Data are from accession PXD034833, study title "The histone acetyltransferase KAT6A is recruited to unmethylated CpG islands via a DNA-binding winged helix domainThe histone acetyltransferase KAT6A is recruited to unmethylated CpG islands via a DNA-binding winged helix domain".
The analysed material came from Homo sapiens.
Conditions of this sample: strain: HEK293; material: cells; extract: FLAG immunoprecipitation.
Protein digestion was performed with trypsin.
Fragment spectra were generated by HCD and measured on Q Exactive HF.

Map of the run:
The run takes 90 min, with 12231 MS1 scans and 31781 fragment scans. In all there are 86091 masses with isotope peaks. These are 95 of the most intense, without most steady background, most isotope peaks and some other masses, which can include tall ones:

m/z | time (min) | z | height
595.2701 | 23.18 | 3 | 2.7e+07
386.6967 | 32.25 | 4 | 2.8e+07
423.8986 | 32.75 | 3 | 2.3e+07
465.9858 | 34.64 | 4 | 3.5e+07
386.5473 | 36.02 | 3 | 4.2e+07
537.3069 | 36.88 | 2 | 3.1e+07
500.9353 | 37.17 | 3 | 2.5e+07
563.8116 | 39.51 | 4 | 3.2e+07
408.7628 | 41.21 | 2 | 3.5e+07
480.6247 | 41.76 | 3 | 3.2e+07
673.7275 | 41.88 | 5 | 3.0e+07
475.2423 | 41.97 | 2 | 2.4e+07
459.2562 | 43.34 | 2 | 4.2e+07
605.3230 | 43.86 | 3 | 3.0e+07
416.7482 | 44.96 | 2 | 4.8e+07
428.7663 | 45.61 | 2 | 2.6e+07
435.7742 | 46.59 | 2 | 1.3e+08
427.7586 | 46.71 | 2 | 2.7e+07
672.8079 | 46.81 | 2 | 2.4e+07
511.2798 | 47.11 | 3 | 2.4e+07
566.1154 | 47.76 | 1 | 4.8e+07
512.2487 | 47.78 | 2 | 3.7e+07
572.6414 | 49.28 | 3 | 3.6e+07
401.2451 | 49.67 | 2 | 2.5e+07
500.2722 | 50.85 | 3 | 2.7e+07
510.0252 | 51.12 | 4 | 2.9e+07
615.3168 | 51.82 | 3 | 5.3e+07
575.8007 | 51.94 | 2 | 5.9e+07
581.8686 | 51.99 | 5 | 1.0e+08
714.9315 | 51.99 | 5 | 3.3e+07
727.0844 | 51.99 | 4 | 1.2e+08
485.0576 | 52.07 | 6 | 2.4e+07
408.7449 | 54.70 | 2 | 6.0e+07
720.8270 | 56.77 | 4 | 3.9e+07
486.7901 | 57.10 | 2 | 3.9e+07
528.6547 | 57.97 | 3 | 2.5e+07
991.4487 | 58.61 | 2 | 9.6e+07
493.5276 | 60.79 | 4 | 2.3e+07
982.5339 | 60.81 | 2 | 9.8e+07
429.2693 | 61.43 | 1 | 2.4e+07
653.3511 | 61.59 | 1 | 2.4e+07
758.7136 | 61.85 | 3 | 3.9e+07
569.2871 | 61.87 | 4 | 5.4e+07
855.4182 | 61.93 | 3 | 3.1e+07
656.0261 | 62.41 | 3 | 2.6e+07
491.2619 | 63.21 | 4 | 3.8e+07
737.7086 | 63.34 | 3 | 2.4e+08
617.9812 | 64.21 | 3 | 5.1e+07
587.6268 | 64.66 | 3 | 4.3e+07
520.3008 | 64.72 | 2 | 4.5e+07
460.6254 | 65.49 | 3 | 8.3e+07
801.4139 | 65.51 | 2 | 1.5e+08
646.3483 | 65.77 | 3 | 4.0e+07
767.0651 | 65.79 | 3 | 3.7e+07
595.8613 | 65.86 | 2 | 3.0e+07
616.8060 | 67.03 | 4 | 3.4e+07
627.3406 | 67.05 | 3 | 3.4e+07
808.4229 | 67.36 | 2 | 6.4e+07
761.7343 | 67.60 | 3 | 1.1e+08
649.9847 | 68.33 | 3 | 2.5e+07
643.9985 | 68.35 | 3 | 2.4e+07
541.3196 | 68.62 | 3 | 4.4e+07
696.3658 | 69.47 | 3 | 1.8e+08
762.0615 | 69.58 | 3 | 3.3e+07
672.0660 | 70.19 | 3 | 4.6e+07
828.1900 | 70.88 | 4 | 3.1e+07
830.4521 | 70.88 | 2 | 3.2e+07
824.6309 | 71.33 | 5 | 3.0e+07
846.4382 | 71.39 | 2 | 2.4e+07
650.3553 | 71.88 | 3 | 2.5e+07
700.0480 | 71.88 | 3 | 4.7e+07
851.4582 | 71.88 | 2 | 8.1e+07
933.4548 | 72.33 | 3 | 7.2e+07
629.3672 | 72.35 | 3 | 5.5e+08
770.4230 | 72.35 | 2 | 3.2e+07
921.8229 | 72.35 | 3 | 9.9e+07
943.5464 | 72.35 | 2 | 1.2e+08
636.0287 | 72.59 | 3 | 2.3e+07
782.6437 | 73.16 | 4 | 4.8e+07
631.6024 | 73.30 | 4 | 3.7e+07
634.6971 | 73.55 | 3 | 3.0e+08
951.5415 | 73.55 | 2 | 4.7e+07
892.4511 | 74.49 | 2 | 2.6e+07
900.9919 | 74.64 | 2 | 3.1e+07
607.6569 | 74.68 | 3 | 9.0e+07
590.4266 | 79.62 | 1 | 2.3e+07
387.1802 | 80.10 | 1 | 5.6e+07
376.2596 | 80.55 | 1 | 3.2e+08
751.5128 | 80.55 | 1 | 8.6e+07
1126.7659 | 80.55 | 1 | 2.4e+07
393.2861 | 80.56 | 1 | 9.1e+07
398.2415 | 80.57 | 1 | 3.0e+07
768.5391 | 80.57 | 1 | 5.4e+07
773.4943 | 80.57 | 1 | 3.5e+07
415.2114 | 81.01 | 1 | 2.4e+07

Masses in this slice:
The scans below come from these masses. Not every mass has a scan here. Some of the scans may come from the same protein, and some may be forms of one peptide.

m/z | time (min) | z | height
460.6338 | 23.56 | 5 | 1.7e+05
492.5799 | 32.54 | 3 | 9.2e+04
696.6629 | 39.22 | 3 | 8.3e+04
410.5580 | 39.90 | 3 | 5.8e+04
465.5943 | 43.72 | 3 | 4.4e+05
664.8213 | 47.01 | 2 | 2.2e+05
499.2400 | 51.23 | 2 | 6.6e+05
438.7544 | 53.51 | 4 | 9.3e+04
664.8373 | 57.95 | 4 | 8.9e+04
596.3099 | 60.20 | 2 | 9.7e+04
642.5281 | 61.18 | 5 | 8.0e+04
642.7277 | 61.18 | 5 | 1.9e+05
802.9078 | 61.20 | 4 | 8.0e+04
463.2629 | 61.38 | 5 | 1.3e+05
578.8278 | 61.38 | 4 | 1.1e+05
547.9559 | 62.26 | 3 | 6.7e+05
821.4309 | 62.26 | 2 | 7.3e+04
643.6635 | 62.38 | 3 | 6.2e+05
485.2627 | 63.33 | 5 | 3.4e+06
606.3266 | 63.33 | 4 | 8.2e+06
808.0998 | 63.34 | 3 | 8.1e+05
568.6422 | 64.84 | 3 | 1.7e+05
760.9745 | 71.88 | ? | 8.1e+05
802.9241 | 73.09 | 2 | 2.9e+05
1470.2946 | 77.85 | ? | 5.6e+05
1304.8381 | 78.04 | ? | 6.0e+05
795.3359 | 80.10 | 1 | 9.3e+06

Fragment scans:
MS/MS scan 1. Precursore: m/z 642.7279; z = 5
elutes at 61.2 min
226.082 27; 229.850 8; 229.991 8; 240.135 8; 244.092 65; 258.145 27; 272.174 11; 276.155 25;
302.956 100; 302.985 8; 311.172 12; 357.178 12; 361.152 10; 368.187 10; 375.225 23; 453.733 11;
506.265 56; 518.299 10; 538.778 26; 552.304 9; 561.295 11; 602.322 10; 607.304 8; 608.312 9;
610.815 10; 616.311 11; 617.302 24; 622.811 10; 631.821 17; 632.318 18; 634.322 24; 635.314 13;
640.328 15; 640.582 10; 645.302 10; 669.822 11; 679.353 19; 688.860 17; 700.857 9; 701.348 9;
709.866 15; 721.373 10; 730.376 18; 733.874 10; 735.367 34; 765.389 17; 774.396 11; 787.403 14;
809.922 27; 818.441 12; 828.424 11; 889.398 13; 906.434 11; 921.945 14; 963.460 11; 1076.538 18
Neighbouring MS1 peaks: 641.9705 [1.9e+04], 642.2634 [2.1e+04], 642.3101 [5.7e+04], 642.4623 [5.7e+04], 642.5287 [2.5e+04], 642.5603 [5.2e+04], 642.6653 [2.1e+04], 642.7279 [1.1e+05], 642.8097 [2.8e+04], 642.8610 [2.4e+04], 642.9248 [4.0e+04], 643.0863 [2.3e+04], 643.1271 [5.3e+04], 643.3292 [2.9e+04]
Ranking:
#1 ENIPTDRHIWITAAKLEEANGNTQMVEK as its M+1 isotope - 95%
From: Pre-mRNA-processing factor 6 (PRPF6, O94906)
Fragment assignments: y2 at 276.155, y3 at 375.225, y4 at 506.265, y5 at 634.322, y6 at 735.367, y6^2+ at 368.187, y8 at 906.434, b2 at 244.092, b3 at 357.178, b8 at 963.460, b9 at 1076.538, b9^2+ at 538.778, b10^2+ at 631.821, b13^2+ at 774.396, b14^2+ at 809.922, b19^3+ at 730.376, b21^3+ at 787.403, y2-H2O at 258.145, y5-H2O at 616.311, y5-NH3 at 617.302, y8-NH3 at 889.398, b2-H2O at 226.082, b10-H2O^2+ at 622.811, b11-H2O^2+ at 679.353, b13-H2O^2+ at 765.389, internal-TQM at 361.152, b10^2+ 13C at 632.318

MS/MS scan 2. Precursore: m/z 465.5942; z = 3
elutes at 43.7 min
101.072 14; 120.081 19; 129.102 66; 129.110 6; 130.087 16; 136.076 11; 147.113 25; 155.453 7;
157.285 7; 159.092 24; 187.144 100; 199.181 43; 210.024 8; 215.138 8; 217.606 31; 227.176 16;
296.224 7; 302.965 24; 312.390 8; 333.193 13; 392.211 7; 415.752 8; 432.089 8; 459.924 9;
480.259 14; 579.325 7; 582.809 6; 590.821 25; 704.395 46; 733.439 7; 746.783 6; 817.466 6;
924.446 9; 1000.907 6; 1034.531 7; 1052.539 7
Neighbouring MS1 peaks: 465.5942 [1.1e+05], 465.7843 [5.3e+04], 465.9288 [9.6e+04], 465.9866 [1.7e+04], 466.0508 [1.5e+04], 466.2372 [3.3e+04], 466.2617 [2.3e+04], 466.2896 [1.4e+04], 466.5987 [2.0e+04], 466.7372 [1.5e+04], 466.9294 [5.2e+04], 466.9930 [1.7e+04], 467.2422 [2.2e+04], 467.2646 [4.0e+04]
Ranking:
#1 TIKKETDVFWK - 99%
From: Replication factor C subunit 1 (RFC1, P35251)
Fragment assignments: y1 at 147.113, y2 at 333.193, y3 at 480.259, y4 at 579.325, y7 at 924.446, y8 at 1052.539, y9^2+ at 590.821, b2 at 215.138, y1-H2O at 129.102, y1-NH3 at 130.087, y8-H2O at 1034.531, a2 at 187.144, parent-NH3^3+ at 459.924, imm. F at 120.081, imm. W at 159.092

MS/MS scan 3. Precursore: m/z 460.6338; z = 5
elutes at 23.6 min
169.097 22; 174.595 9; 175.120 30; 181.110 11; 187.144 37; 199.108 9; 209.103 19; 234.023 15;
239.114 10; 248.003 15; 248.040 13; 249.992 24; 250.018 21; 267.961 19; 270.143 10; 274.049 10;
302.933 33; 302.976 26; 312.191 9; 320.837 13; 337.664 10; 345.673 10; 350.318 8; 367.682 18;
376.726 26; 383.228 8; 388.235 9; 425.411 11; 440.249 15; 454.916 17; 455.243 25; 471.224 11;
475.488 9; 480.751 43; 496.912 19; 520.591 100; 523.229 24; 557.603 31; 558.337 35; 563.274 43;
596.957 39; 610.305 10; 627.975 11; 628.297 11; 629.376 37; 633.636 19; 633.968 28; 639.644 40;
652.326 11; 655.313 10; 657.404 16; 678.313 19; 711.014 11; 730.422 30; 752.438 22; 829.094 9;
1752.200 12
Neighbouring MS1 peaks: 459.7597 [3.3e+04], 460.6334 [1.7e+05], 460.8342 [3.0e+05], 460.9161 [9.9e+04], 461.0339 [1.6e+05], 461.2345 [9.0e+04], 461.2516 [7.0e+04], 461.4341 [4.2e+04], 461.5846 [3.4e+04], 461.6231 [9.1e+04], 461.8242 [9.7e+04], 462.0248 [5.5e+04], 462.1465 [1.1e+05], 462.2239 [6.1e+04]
Ranking:
#1 APTIQTQAQREDGHRPNSHR - 99%
From: RNA polymerase II-associated factor 1 homolog (PAF1, Q8N7H5)
Fragment assignments: y1 at 175.120, y5 at 610.305, y8^2+ at 480.751, y8^3+ at 320.837, y12^3+ at 496.912, y13^3+ at 520.591, y14^3+ at 563.274, y15^3+ at 596.957, y16^3+ at 639.644, y18^3+ at 711.014, b2 at 169.097, b3 at 270.143, b4 at 383.228, internal-PTI at 312.191, internal-PTIQ at 440.249

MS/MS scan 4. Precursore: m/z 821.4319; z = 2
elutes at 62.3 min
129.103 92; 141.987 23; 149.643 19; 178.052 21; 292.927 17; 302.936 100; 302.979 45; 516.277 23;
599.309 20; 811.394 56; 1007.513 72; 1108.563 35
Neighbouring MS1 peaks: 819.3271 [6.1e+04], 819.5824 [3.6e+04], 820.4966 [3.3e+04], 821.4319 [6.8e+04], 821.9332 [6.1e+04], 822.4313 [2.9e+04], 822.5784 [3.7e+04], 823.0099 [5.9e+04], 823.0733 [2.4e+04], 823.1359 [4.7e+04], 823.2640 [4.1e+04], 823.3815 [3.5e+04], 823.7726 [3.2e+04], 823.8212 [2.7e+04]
Ranking:
#1 YEKLTPVPDSFFAK - 90%
From: Pre-mRNA-processing factor 6 (PRPF6, O94906)
Fragment assignments: y5 at 599.309, y7 at 811.394, y9 at 1007.513, y10 at 1108.563, y1-H2O at 129.103, b4-H2O at 516.277

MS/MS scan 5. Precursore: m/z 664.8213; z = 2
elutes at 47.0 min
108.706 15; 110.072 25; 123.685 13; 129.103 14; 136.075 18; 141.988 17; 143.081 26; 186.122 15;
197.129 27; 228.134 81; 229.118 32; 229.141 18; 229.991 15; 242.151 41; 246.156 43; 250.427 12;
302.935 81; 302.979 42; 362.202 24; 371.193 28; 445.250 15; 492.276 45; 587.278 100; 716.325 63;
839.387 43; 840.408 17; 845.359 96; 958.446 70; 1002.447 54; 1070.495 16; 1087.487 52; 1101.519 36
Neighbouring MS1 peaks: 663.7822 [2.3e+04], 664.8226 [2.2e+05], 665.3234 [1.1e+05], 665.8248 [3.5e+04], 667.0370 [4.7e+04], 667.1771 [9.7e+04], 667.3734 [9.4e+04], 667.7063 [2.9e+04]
Ranking:
#1 AAVELEEPEDAR - 99%
From: Pre-mRNA-processing factor 6 (PRPF6, O94906)
Fragment assignments: y2 at 246.156, y5 at 587.278, y6 at 716.325, y7 at 845.359, y8 at 958.446, y9 at 1087.487, b2 at 143.081, b3 at 242.151, b4 at 371.193, internal-VE at 229.118
Apparently also in the isolation window: INVYYNEATGGK, 2+, precursor 664.83. Ions: b2 at 228.134, y4 at 362.202, y8 at 839.387, y9 at 1002.447, y10 at 1101.519

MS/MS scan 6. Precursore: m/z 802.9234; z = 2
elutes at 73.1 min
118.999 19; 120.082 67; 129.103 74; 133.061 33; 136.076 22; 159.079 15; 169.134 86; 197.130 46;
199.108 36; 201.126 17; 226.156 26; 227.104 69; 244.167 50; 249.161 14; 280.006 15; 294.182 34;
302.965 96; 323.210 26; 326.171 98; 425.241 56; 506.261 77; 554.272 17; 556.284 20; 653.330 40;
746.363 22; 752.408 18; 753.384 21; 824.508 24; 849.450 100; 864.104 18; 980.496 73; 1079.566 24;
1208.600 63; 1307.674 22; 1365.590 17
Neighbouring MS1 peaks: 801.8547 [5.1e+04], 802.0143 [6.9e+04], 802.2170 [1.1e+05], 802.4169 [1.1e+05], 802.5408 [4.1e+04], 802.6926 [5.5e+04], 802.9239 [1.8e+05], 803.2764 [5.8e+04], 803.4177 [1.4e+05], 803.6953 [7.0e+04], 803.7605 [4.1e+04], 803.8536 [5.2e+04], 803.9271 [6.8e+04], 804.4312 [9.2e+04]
Ranking:
#1 VTPVEVMPVFPDFK - 99%
From: RNA polymerase II-associated factor 1 homolog (PAF1, Q8N7H5)
Fragment assignments: y2 at 294.182, y4 at 506.261, y5 at 653.330, y6 at 752.408, y7 at 849.450, y8 at 980.496, y9 at 1079.566, y10 at 1208.600, y11 at 1307.674, y13^2+ at 753.384, b2 at 201.126, y1-H2O at 129.103, internal-PVE at 326.171, internal-PVEV at 425.241, internal-PVEVM at 556.284, imm. F at 120.082

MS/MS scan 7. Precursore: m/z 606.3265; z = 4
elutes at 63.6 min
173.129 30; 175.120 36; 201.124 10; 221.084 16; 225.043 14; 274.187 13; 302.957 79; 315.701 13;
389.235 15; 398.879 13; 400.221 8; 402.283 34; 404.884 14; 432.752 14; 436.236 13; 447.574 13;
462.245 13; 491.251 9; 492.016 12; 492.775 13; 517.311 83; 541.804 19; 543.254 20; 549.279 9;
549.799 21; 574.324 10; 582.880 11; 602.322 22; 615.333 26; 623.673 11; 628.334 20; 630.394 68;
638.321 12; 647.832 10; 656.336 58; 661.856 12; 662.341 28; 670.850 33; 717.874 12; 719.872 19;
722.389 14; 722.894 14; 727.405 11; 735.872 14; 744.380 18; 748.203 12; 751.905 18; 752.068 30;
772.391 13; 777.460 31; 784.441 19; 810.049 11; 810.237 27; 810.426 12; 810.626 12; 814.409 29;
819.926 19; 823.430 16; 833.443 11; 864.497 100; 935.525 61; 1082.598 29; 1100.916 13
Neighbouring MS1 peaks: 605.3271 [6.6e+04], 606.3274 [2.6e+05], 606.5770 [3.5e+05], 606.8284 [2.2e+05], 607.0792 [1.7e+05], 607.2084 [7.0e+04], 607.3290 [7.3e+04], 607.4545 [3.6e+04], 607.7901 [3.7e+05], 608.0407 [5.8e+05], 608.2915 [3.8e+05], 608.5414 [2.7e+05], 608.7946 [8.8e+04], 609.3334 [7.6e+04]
Ranking:
#1 EREQIKSLNNQFASFIDKVR - 99%
From: Keratin, type II cytoskeletal 1 (KRT1, P04264) (or a close relative), a common contaminant
Fragment assignments: y1 at 175.120, y2 at 274.187, y3 at 402.283, y4 at 517.311, y5 at 630.394, y5^2+ at 315.701, y6 at 777.460, y6^2+ at 389.235, y7 at 864.497, y7^2+ at 432.752, y8 at 935.525, y9 at 1082.598, y9^2+ at 541.804, y12^2+ at 719.872, y14^2+ at 819.926, b4 at 543.254, b5 at 656.336, b6 at 784.441, b7^2+ at 436.236, b8^2+ at 492.775, b9^2+ at 549.799, b10^3+ at 404.884, b11^2+ at 670.850, b11^3+ at 447.574, b12^2+ at 744.380, b14^2+ at 823.430, b14^3+ at 549.279, b5-H2O at 638.321, b11-H2O^2+ at 661.856, b11-NH3^2+ at 662.341, b12-NH3^2+ at 735.872, b14-H2O^2+ at 814.409, internal-SL-CO at 173.129, internal-SL at 201.124

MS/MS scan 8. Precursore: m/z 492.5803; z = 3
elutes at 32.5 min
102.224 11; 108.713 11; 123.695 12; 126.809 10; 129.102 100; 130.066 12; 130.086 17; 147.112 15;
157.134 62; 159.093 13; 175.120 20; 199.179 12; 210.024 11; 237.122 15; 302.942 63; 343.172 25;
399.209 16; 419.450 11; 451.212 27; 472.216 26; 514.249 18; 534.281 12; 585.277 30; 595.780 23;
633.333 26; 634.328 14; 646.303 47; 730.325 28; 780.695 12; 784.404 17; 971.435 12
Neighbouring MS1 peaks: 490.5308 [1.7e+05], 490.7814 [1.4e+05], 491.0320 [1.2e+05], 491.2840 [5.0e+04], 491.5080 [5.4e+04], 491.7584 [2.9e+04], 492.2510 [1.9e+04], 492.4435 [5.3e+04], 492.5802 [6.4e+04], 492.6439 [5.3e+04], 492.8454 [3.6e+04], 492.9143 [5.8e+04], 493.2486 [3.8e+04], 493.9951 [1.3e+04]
Ranking:
#1 ALTYDQAKADSHR - 99%
From: Replication factor C subunit 1 (RFC1, P35251)
Fragment assignments: y1 at 175.120, y3 at 399.209, y5 at 585.277, y7 at 784.404, y9^2+ at 514.249, y10^2+ at 595.780, y11^2+ at 646.303, a2 at 157.134

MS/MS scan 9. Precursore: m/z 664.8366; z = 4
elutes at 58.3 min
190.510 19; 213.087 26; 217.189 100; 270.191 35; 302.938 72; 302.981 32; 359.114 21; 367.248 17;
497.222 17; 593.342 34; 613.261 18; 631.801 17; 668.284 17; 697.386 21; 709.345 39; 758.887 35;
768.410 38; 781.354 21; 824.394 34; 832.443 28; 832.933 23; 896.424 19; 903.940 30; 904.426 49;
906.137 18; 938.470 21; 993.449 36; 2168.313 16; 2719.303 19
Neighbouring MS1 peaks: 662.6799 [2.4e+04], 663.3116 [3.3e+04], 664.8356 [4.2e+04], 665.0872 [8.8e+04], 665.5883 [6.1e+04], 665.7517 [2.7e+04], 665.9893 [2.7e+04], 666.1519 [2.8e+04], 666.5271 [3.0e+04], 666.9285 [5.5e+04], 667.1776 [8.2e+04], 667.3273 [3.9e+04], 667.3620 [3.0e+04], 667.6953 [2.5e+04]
Ranking:
#1 RLPPEQESLSRLEQPDLSSEMSK - 90%
From: General transcription factor 3C polypeptide 2 (GTF3C2, Q8WUA4)
Fragment assignments: y6 at 668.284, y9 at 993.449, y9^2+ at 497.222, y16^2+ at 903.940, b2 at 270.191, b3 at 367.248, b5 at 593.342, b13^2+ at 768.410, b14^2+ at 832.443, b16^2+ at 938.470

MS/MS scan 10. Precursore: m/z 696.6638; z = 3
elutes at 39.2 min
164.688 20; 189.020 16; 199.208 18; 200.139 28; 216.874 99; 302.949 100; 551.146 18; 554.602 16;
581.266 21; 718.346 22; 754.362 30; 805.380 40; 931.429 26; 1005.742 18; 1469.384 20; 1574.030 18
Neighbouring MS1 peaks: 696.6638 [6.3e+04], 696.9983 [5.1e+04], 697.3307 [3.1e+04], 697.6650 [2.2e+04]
Ranking:
#1 NIHTDPKESNFSDVNTNR - 60%
From: G-protein coupled receptor-associated protein LMBRD2 (LMBRD2, Q68DH5), if the peptide is right
Fragment assignments: y6 at 718.346, y7 at 805.380, y13^2+ at 754.362, b5 at 581.266, a2 at 200.139

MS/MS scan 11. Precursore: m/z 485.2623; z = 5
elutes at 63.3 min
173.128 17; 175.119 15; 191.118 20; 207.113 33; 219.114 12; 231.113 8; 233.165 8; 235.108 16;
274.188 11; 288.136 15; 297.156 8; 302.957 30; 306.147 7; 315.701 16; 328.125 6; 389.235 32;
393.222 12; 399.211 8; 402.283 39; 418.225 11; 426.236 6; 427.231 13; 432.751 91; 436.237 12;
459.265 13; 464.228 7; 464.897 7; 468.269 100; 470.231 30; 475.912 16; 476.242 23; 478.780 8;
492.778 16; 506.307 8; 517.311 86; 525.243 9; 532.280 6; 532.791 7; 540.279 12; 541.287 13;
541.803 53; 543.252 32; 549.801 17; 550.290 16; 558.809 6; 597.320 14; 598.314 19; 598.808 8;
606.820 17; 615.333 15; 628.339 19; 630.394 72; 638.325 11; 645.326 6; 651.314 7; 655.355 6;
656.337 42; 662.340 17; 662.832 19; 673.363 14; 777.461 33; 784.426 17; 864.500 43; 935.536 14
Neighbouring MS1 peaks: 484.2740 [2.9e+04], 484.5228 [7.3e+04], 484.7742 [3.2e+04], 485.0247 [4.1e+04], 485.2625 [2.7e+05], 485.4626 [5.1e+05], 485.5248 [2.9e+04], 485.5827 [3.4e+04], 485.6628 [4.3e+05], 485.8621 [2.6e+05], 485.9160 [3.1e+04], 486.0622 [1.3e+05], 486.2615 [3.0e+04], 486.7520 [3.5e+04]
Same neutral mass as scan 7, in a different charge state and at about the same time. Recurring here: scan 7's y5, y5^2+, y6, y6^2+, y7, y7^2+, y8 and y9^2+.
Ranking:
#1 EREQIKSLNNQFASFIDKVR - 99%
From: Keratin, type II cytoskeletal 1 (KRT1, P04264) (or a close relative), a common contaminant
Fragment assignments: y1 at 175.119, y2 at 274.188, y3 at 402.283, y4 at 517.311, y5 at 630.394, y5^2+ at 315.701, y6 at 777.461, y6^2+ at 389.235, y7 at 864.500, y7^2+ at 432.751, y8 at 935.536, y8^2+ at 468.269, y9^2+ at 541.803, b4 at 543.252, b5 at 656.337, b6 at 784.426, b7^2+ at 436.237, b8^2+ at 492.778, b9^2+ at 549.801, b10^2+ at 606.820, y8-H2O^2+ at 459.265, y10-NH3^2+ at 597.320, b4-H2O at 525.243, b5-H2O at 638.325, b7-H2O^2+ at 427.231, b9-NH3^2+ at 541.287, b11-NH3^2+ at 662.340, a5 at 628.339, internal-FA-CO at 191.118, internal-SF-CO at 207.113, internal-FA at 219.114, internal-SF at 235.108, internal-FAS-H2O at 288.136, internal-FAS at 306.147

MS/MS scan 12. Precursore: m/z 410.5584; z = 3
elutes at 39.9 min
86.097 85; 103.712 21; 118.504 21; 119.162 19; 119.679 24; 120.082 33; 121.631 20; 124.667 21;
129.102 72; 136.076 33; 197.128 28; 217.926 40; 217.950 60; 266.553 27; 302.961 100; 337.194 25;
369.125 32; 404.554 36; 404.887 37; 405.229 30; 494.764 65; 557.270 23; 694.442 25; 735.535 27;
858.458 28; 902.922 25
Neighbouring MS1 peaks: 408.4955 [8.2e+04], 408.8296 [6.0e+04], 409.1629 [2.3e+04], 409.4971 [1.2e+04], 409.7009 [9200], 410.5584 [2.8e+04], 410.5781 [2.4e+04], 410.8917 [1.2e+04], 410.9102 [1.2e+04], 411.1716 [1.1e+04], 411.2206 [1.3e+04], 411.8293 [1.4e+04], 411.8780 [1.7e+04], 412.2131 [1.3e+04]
Ranking: unassigned

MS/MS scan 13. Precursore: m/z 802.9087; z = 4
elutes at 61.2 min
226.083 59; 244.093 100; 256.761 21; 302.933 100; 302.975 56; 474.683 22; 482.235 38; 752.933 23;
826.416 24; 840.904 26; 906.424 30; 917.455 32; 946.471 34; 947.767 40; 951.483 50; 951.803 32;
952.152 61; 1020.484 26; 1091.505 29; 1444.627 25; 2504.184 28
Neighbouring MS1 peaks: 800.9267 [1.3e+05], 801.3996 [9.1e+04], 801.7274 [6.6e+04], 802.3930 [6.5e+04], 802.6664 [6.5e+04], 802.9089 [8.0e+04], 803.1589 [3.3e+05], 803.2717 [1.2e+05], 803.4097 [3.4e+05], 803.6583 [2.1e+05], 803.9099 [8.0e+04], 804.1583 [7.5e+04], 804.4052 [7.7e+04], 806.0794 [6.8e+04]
Ranking:
#1 ENIPTDRHIWITAAKLEEANGNTQMVEK - 90%
From: Pre-mRNA-processing factor 6 (PRPF6, O94906)
Fragment assignments: y8 at 906.424, y9 at 1020.484, y10 at 1091.505, y17^2+ at 917.455, y25^3+ at 951.483, b2 at 244.093, b7 at 826.416, b8^2+ at 482.235, b2-H2O at 226.083

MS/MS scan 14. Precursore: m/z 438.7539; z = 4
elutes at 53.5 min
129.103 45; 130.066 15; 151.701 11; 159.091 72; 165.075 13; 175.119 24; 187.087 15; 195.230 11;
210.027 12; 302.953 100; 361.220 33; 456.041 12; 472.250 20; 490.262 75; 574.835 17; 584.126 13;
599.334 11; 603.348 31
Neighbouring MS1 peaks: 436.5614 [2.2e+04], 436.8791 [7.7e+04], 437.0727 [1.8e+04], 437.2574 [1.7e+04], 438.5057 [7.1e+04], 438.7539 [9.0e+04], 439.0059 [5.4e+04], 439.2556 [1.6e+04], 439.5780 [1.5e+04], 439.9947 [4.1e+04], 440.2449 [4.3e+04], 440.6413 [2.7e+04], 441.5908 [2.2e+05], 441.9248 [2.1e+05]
Ranking:
#1 LKNPKNPGLWLESVR as its M+1 isotope - 90%
From: Pre-mRNA-processing factor 6 (PRPF6, O94906)
Fragment assignments: y1 at 175.119, y3 at 361.220, y4 at 490.262, y5 at 603.348, b10^2+ at 574.835, y4-H2O at 472.250, imm. W at 159.091

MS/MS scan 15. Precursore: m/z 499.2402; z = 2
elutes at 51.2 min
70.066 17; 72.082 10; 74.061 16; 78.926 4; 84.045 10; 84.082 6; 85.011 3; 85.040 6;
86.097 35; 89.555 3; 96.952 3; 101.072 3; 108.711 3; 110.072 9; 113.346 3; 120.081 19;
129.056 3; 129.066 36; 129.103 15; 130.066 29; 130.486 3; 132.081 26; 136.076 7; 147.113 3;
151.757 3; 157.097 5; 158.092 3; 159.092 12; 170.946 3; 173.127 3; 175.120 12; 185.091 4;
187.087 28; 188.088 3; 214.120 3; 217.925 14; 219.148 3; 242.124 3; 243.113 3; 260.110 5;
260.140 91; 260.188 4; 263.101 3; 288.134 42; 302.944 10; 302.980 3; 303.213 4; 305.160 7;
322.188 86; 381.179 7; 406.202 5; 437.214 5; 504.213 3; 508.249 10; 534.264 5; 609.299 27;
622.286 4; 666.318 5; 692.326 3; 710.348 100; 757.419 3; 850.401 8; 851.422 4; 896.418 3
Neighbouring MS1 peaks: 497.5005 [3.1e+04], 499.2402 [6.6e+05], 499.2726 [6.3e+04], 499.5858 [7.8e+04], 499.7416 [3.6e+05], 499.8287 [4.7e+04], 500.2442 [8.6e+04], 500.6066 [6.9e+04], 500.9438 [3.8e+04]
Ranking:
#1 TWTTADFR - 99%
From: A-kinase anchor protein 8-like (AKAP8L, Q9ULX6)
Fragment assignments: y1 at 175.120, y2 at 322.188, y3 at 437.214, y4 at 508.249, y5 at 609.299, y6 at 710.348, y7 at 896.418, b2 at 288.134, y1-NH3 at 158.092, y2-NH3 at 305.160, a1 at 74.061, a2 at 260.140, internal-DF at 263.101, imm. F at 120.081, imm. W at 159.092

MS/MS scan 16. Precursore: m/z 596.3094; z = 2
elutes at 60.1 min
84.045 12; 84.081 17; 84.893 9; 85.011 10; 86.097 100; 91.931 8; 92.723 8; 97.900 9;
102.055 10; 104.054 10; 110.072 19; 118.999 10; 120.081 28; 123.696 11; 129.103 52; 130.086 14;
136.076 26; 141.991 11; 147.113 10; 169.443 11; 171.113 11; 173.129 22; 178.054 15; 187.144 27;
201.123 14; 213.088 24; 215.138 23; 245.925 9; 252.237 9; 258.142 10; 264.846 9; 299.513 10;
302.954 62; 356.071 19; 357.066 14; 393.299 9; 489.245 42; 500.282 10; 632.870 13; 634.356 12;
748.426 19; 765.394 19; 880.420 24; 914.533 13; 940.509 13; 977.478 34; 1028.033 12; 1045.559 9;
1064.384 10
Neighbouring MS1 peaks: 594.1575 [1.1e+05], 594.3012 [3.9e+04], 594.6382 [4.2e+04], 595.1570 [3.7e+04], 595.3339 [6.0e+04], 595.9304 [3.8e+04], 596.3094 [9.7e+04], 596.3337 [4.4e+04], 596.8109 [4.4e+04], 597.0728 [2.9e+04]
Ranking:
#1 ITPDMMATLAK - 99%
From: Nuclear factor related to kappa-B-binding protein (NFRKB, Q6P4R8)
Fragment assignments: y1 at 147.113, y6 at 634.356, y7 at 765.394, y8 at 880.420, y9 at 977.478, y9^2+ at 489.245, b2 at 215.138, y1-H2O at 129.103, y1-NH3 at 130.086, y2-NH3 at 201.123, a2 at 187.144, imm. K-NH3 at 84.081, imm. L/I at 86.097, imm. M at 104.054

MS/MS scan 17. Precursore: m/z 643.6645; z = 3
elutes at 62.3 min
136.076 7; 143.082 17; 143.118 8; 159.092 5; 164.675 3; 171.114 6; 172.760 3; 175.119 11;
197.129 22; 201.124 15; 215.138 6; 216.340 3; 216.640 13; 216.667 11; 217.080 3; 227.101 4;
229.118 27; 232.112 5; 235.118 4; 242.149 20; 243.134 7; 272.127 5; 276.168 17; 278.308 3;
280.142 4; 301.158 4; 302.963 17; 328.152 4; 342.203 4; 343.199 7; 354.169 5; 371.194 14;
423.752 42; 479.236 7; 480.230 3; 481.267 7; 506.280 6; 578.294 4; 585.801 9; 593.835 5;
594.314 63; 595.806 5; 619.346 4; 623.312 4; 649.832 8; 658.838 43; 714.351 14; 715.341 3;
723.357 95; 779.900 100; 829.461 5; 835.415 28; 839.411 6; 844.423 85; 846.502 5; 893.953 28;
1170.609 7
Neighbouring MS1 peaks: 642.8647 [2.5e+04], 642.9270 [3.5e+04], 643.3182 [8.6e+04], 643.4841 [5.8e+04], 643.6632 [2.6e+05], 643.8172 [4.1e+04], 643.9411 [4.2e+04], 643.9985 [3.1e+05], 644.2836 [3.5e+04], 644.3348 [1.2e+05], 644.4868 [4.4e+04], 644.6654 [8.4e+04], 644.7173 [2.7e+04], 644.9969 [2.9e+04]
Against scan 5, this peptide measures about 600.34 Da heavier. Recurring here: scan 5's b2, b3 and b4. Shifted by that mass: scan 5's y2 to 846.502 (y7 here).
Ranking:
#1 AAVELEEPEDARIMLSR - 99%
From: Pre-mRNA-processing factor 6 (PRPF6, O94906)
Fragment assignments: y1 at 175.119, y4 at 506.280, y7 at 846.502, y7^2+ at 423.752, y8^2+ at 481.267, y10^2+ at 594.314, y11^2+ at 658.838, y12^2+ at 723.357, y13^2+ at 779.900, y14^2+ at 844.423, y15^2+ at 893.953, b2 at 143.082, b3 at 242.149, b4 at 371.194, b8 at 839.411, y7-NH3 at 829.461, y10-NH3 at 1170.609, y10-NH3^2+ at 585.801, y11-H2O^2+ at 649.832, y12-H2O^2+ at 714.351, y14-H2O^2+ at 835.415, a4 at 343.199, internal-AV-CO at 143.118, internal-AV at 171.114, internal-LS at 201.124, internal-EL-CO at 215.138, internal-EP at 227.101, internal-VE at 229.118, internal-EL at 243.134, internal-VEL at 342.203

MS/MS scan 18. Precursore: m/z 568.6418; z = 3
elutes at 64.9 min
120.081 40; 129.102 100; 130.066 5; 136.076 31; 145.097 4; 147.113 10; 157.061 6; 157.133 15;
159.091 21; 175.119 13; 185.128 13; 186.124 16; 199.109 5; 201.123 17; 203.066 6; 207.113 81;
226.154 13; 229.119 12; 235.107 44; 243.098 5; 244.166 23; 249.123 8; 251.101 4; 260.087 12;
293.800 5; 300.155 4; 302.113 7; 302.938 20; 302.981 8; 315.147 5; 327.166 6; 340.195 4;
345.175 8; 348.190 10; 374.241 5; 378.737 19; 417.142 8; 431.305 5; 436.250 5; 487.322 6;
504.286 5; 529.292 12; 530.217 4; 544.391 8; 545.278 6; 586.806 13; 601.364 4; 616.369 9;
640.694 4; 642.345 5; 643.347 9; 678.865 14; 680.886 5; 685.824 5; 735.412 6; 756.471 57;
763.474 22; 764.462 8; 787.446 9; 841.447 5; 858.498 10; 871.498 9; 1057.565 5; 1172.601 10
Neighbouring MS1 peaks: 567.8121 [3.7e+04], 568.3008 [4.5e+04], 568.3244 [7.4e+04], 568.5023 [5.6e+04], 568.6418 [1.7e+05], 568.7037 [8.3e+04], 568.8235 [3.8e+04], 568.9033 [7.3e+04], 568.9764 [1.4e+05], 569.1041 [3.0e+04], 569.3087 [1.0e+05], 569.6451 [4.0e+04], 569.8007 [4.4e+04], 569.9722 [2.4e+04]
Ranking:
#1 SFLALDWDPDLKKR - 99%
From: Ubiquitin carboxyl-terminal hydrolase 15 (USP15, Q9Y4E8)
Fragment assignments: y1 at 175.119, y3 at 431.305, y4 at 544.391, y6 at 756.471, y6^2+ at 378.737, y7 at 871.498, y7^2+ at 436.250, y8 at 1057.565, y8^2+ at 529.292, y9 at 1172.601, y9^2+ at 586.806, y10^2+ at 643.347, y11^2+ at 678.865, y12^2+ at 735.412, b2 at 235.107, b3 at 348.190, a2 at 207.113, internal-LA-CO at 157.133, internal-LA at 185.128, internal-LD-CO at 201.123, internal-LD at 229.119, internal-ALD at 300.155, internal-DW at 302.113, internal-DWD at 417.142, imm. F at 120.081, imm. W at 159.091

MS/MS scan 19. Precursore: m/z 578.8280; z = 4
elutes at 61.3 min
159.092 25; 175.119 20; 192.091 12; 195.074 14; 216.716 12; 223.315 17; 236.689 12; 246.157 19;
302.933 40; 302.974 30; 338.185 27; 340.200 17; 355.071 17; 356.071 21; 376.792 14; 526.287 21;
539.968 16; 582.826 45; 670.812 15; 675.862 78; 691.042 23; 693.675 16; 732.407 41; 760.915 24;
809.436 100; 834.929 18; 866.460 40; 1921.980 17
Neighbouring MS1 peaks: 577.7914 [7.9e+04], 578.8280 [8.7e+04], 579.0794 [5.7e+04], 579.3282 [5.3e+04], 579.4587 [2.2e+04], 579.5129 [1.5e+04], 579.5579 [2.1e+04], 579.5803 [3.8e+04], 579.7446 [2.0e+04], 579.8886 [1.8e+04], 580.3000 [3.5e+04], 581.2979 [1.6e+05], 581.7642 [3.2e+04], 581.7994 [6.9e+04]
Ranking:
#1 LKNPKNPGLWLESVRLEYR - 99%
From: Pre-mRNA-processing factor 6 (PRPF6, O94906)
Fragment assignments: y1 at 175.119, y2 at 338.185, y8^2+ at 526.287, y9^2+ at 582.826, y10^2+ at 675.862, y11^2+ at 732.407, y12^2+ at 760.915, y13^2+ at 809.436, y13^3+ at 539.968, y14^2+ at 866.460, y17^3+ at 691.042, internal-KNP at 340.200, imm. W at 159.092

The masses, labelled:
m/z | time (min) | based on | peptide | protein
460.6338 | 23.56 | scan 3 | APTIQTQAQREDGHRPNSHR | PAF1
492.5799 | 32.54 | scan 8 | ALTYDQAKADSHR | RFC1
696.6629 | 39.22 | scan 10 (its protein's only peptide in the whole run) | NIHTDPKESNFSDVNTNR (uncertain) | LMBRD2, if the peptide is right (rests on one peptide)
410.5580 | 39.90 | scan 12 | not assigned | -
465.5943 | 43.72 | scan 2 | TIKKETDVFWK | RFC1
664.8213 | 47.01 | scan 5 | AAVELEEPEDAR | PRPF6
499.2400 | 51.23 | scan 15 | TWTTADFR | AKAP8L
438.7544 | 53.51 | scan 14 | LKNPKNPGLWLESVR as its M+1 isotope | PRPF6
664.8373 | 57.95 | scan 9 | RLPPEQESLSRLEQPDLSSEMSK | GTF3C2
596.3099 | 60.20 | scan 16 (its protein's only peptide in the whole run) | ITPDMMATLAK | NFRKB (rests on one peptide)
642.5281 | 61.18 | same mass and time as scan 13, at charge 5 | ENIPTDRHIWITAAKLEEANGNTQMVEK | PRPF6
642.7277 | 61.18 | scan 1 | ENIPTDRHIWITAAKLEEANGNTQMVEK as its M+1 isotope | PRPF6
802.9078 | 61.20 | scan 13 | ENIPTDRHIWITAAKLEEANGNTQMVEK | PRPF6
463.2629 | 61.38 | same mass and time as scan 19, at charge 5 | LKNPKNPGLWLESVRLEYR | PRPF6
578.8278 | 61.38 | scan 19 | LKNPKNPGLWLESVRLEYR | PRPF6
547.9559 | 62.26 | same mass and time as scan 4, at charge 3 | YEKLTPVPDSFFAK | PRPF6
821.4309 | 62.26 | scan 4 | YEKLTPVPDSFFAK | PRPF6
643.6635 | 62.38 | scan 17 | AAVELEEPEDARIMLSR | PRPF6
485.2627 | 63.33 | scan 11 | EREQIKSLNNQFASFIDKVR | KRT1 (or a close relative), a contaminant
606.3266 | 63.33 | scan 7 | EREQIKSLNNQFASFIDKVR | KRT1 (or a close relative), a contaminant
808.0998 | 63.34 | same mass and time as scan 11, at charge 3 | EREQIKSLNNQFASFIDKVR | KRT1 (or a close relative), a contaminant
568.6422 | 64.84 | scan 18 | SFLALDWDPDLKKR | USP15
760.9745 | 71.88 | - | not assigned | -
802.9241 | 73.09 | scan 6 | VTPVEVMPVFPDFK | PAF1
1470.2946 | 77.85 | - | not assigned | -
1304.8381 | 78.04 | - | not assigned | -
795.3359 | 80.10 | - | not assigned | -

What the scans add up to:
- Scans 1, 4, 5, 13, 14, 17 and 19: 6 peptides of Pre-mRNA-processing factor 6 (PRPF6, O94906). These scans cover residues 176-189, 409-425, 458-485 and 771-789 of its 941 residues.
- Scans 2 and 8: 2 peptides of Replication factor C subunit 1 (RFC1, P35251). These scans cover residues 541-551 and 827-839 of its 1148 residues.
- Scans 3 and 6: 2 peptides of RNA polymerase II-associated factor 1 homolog (PAF1, Q8N7H5). These scans cover residues 2-21 and 199-212 of its 531 residues.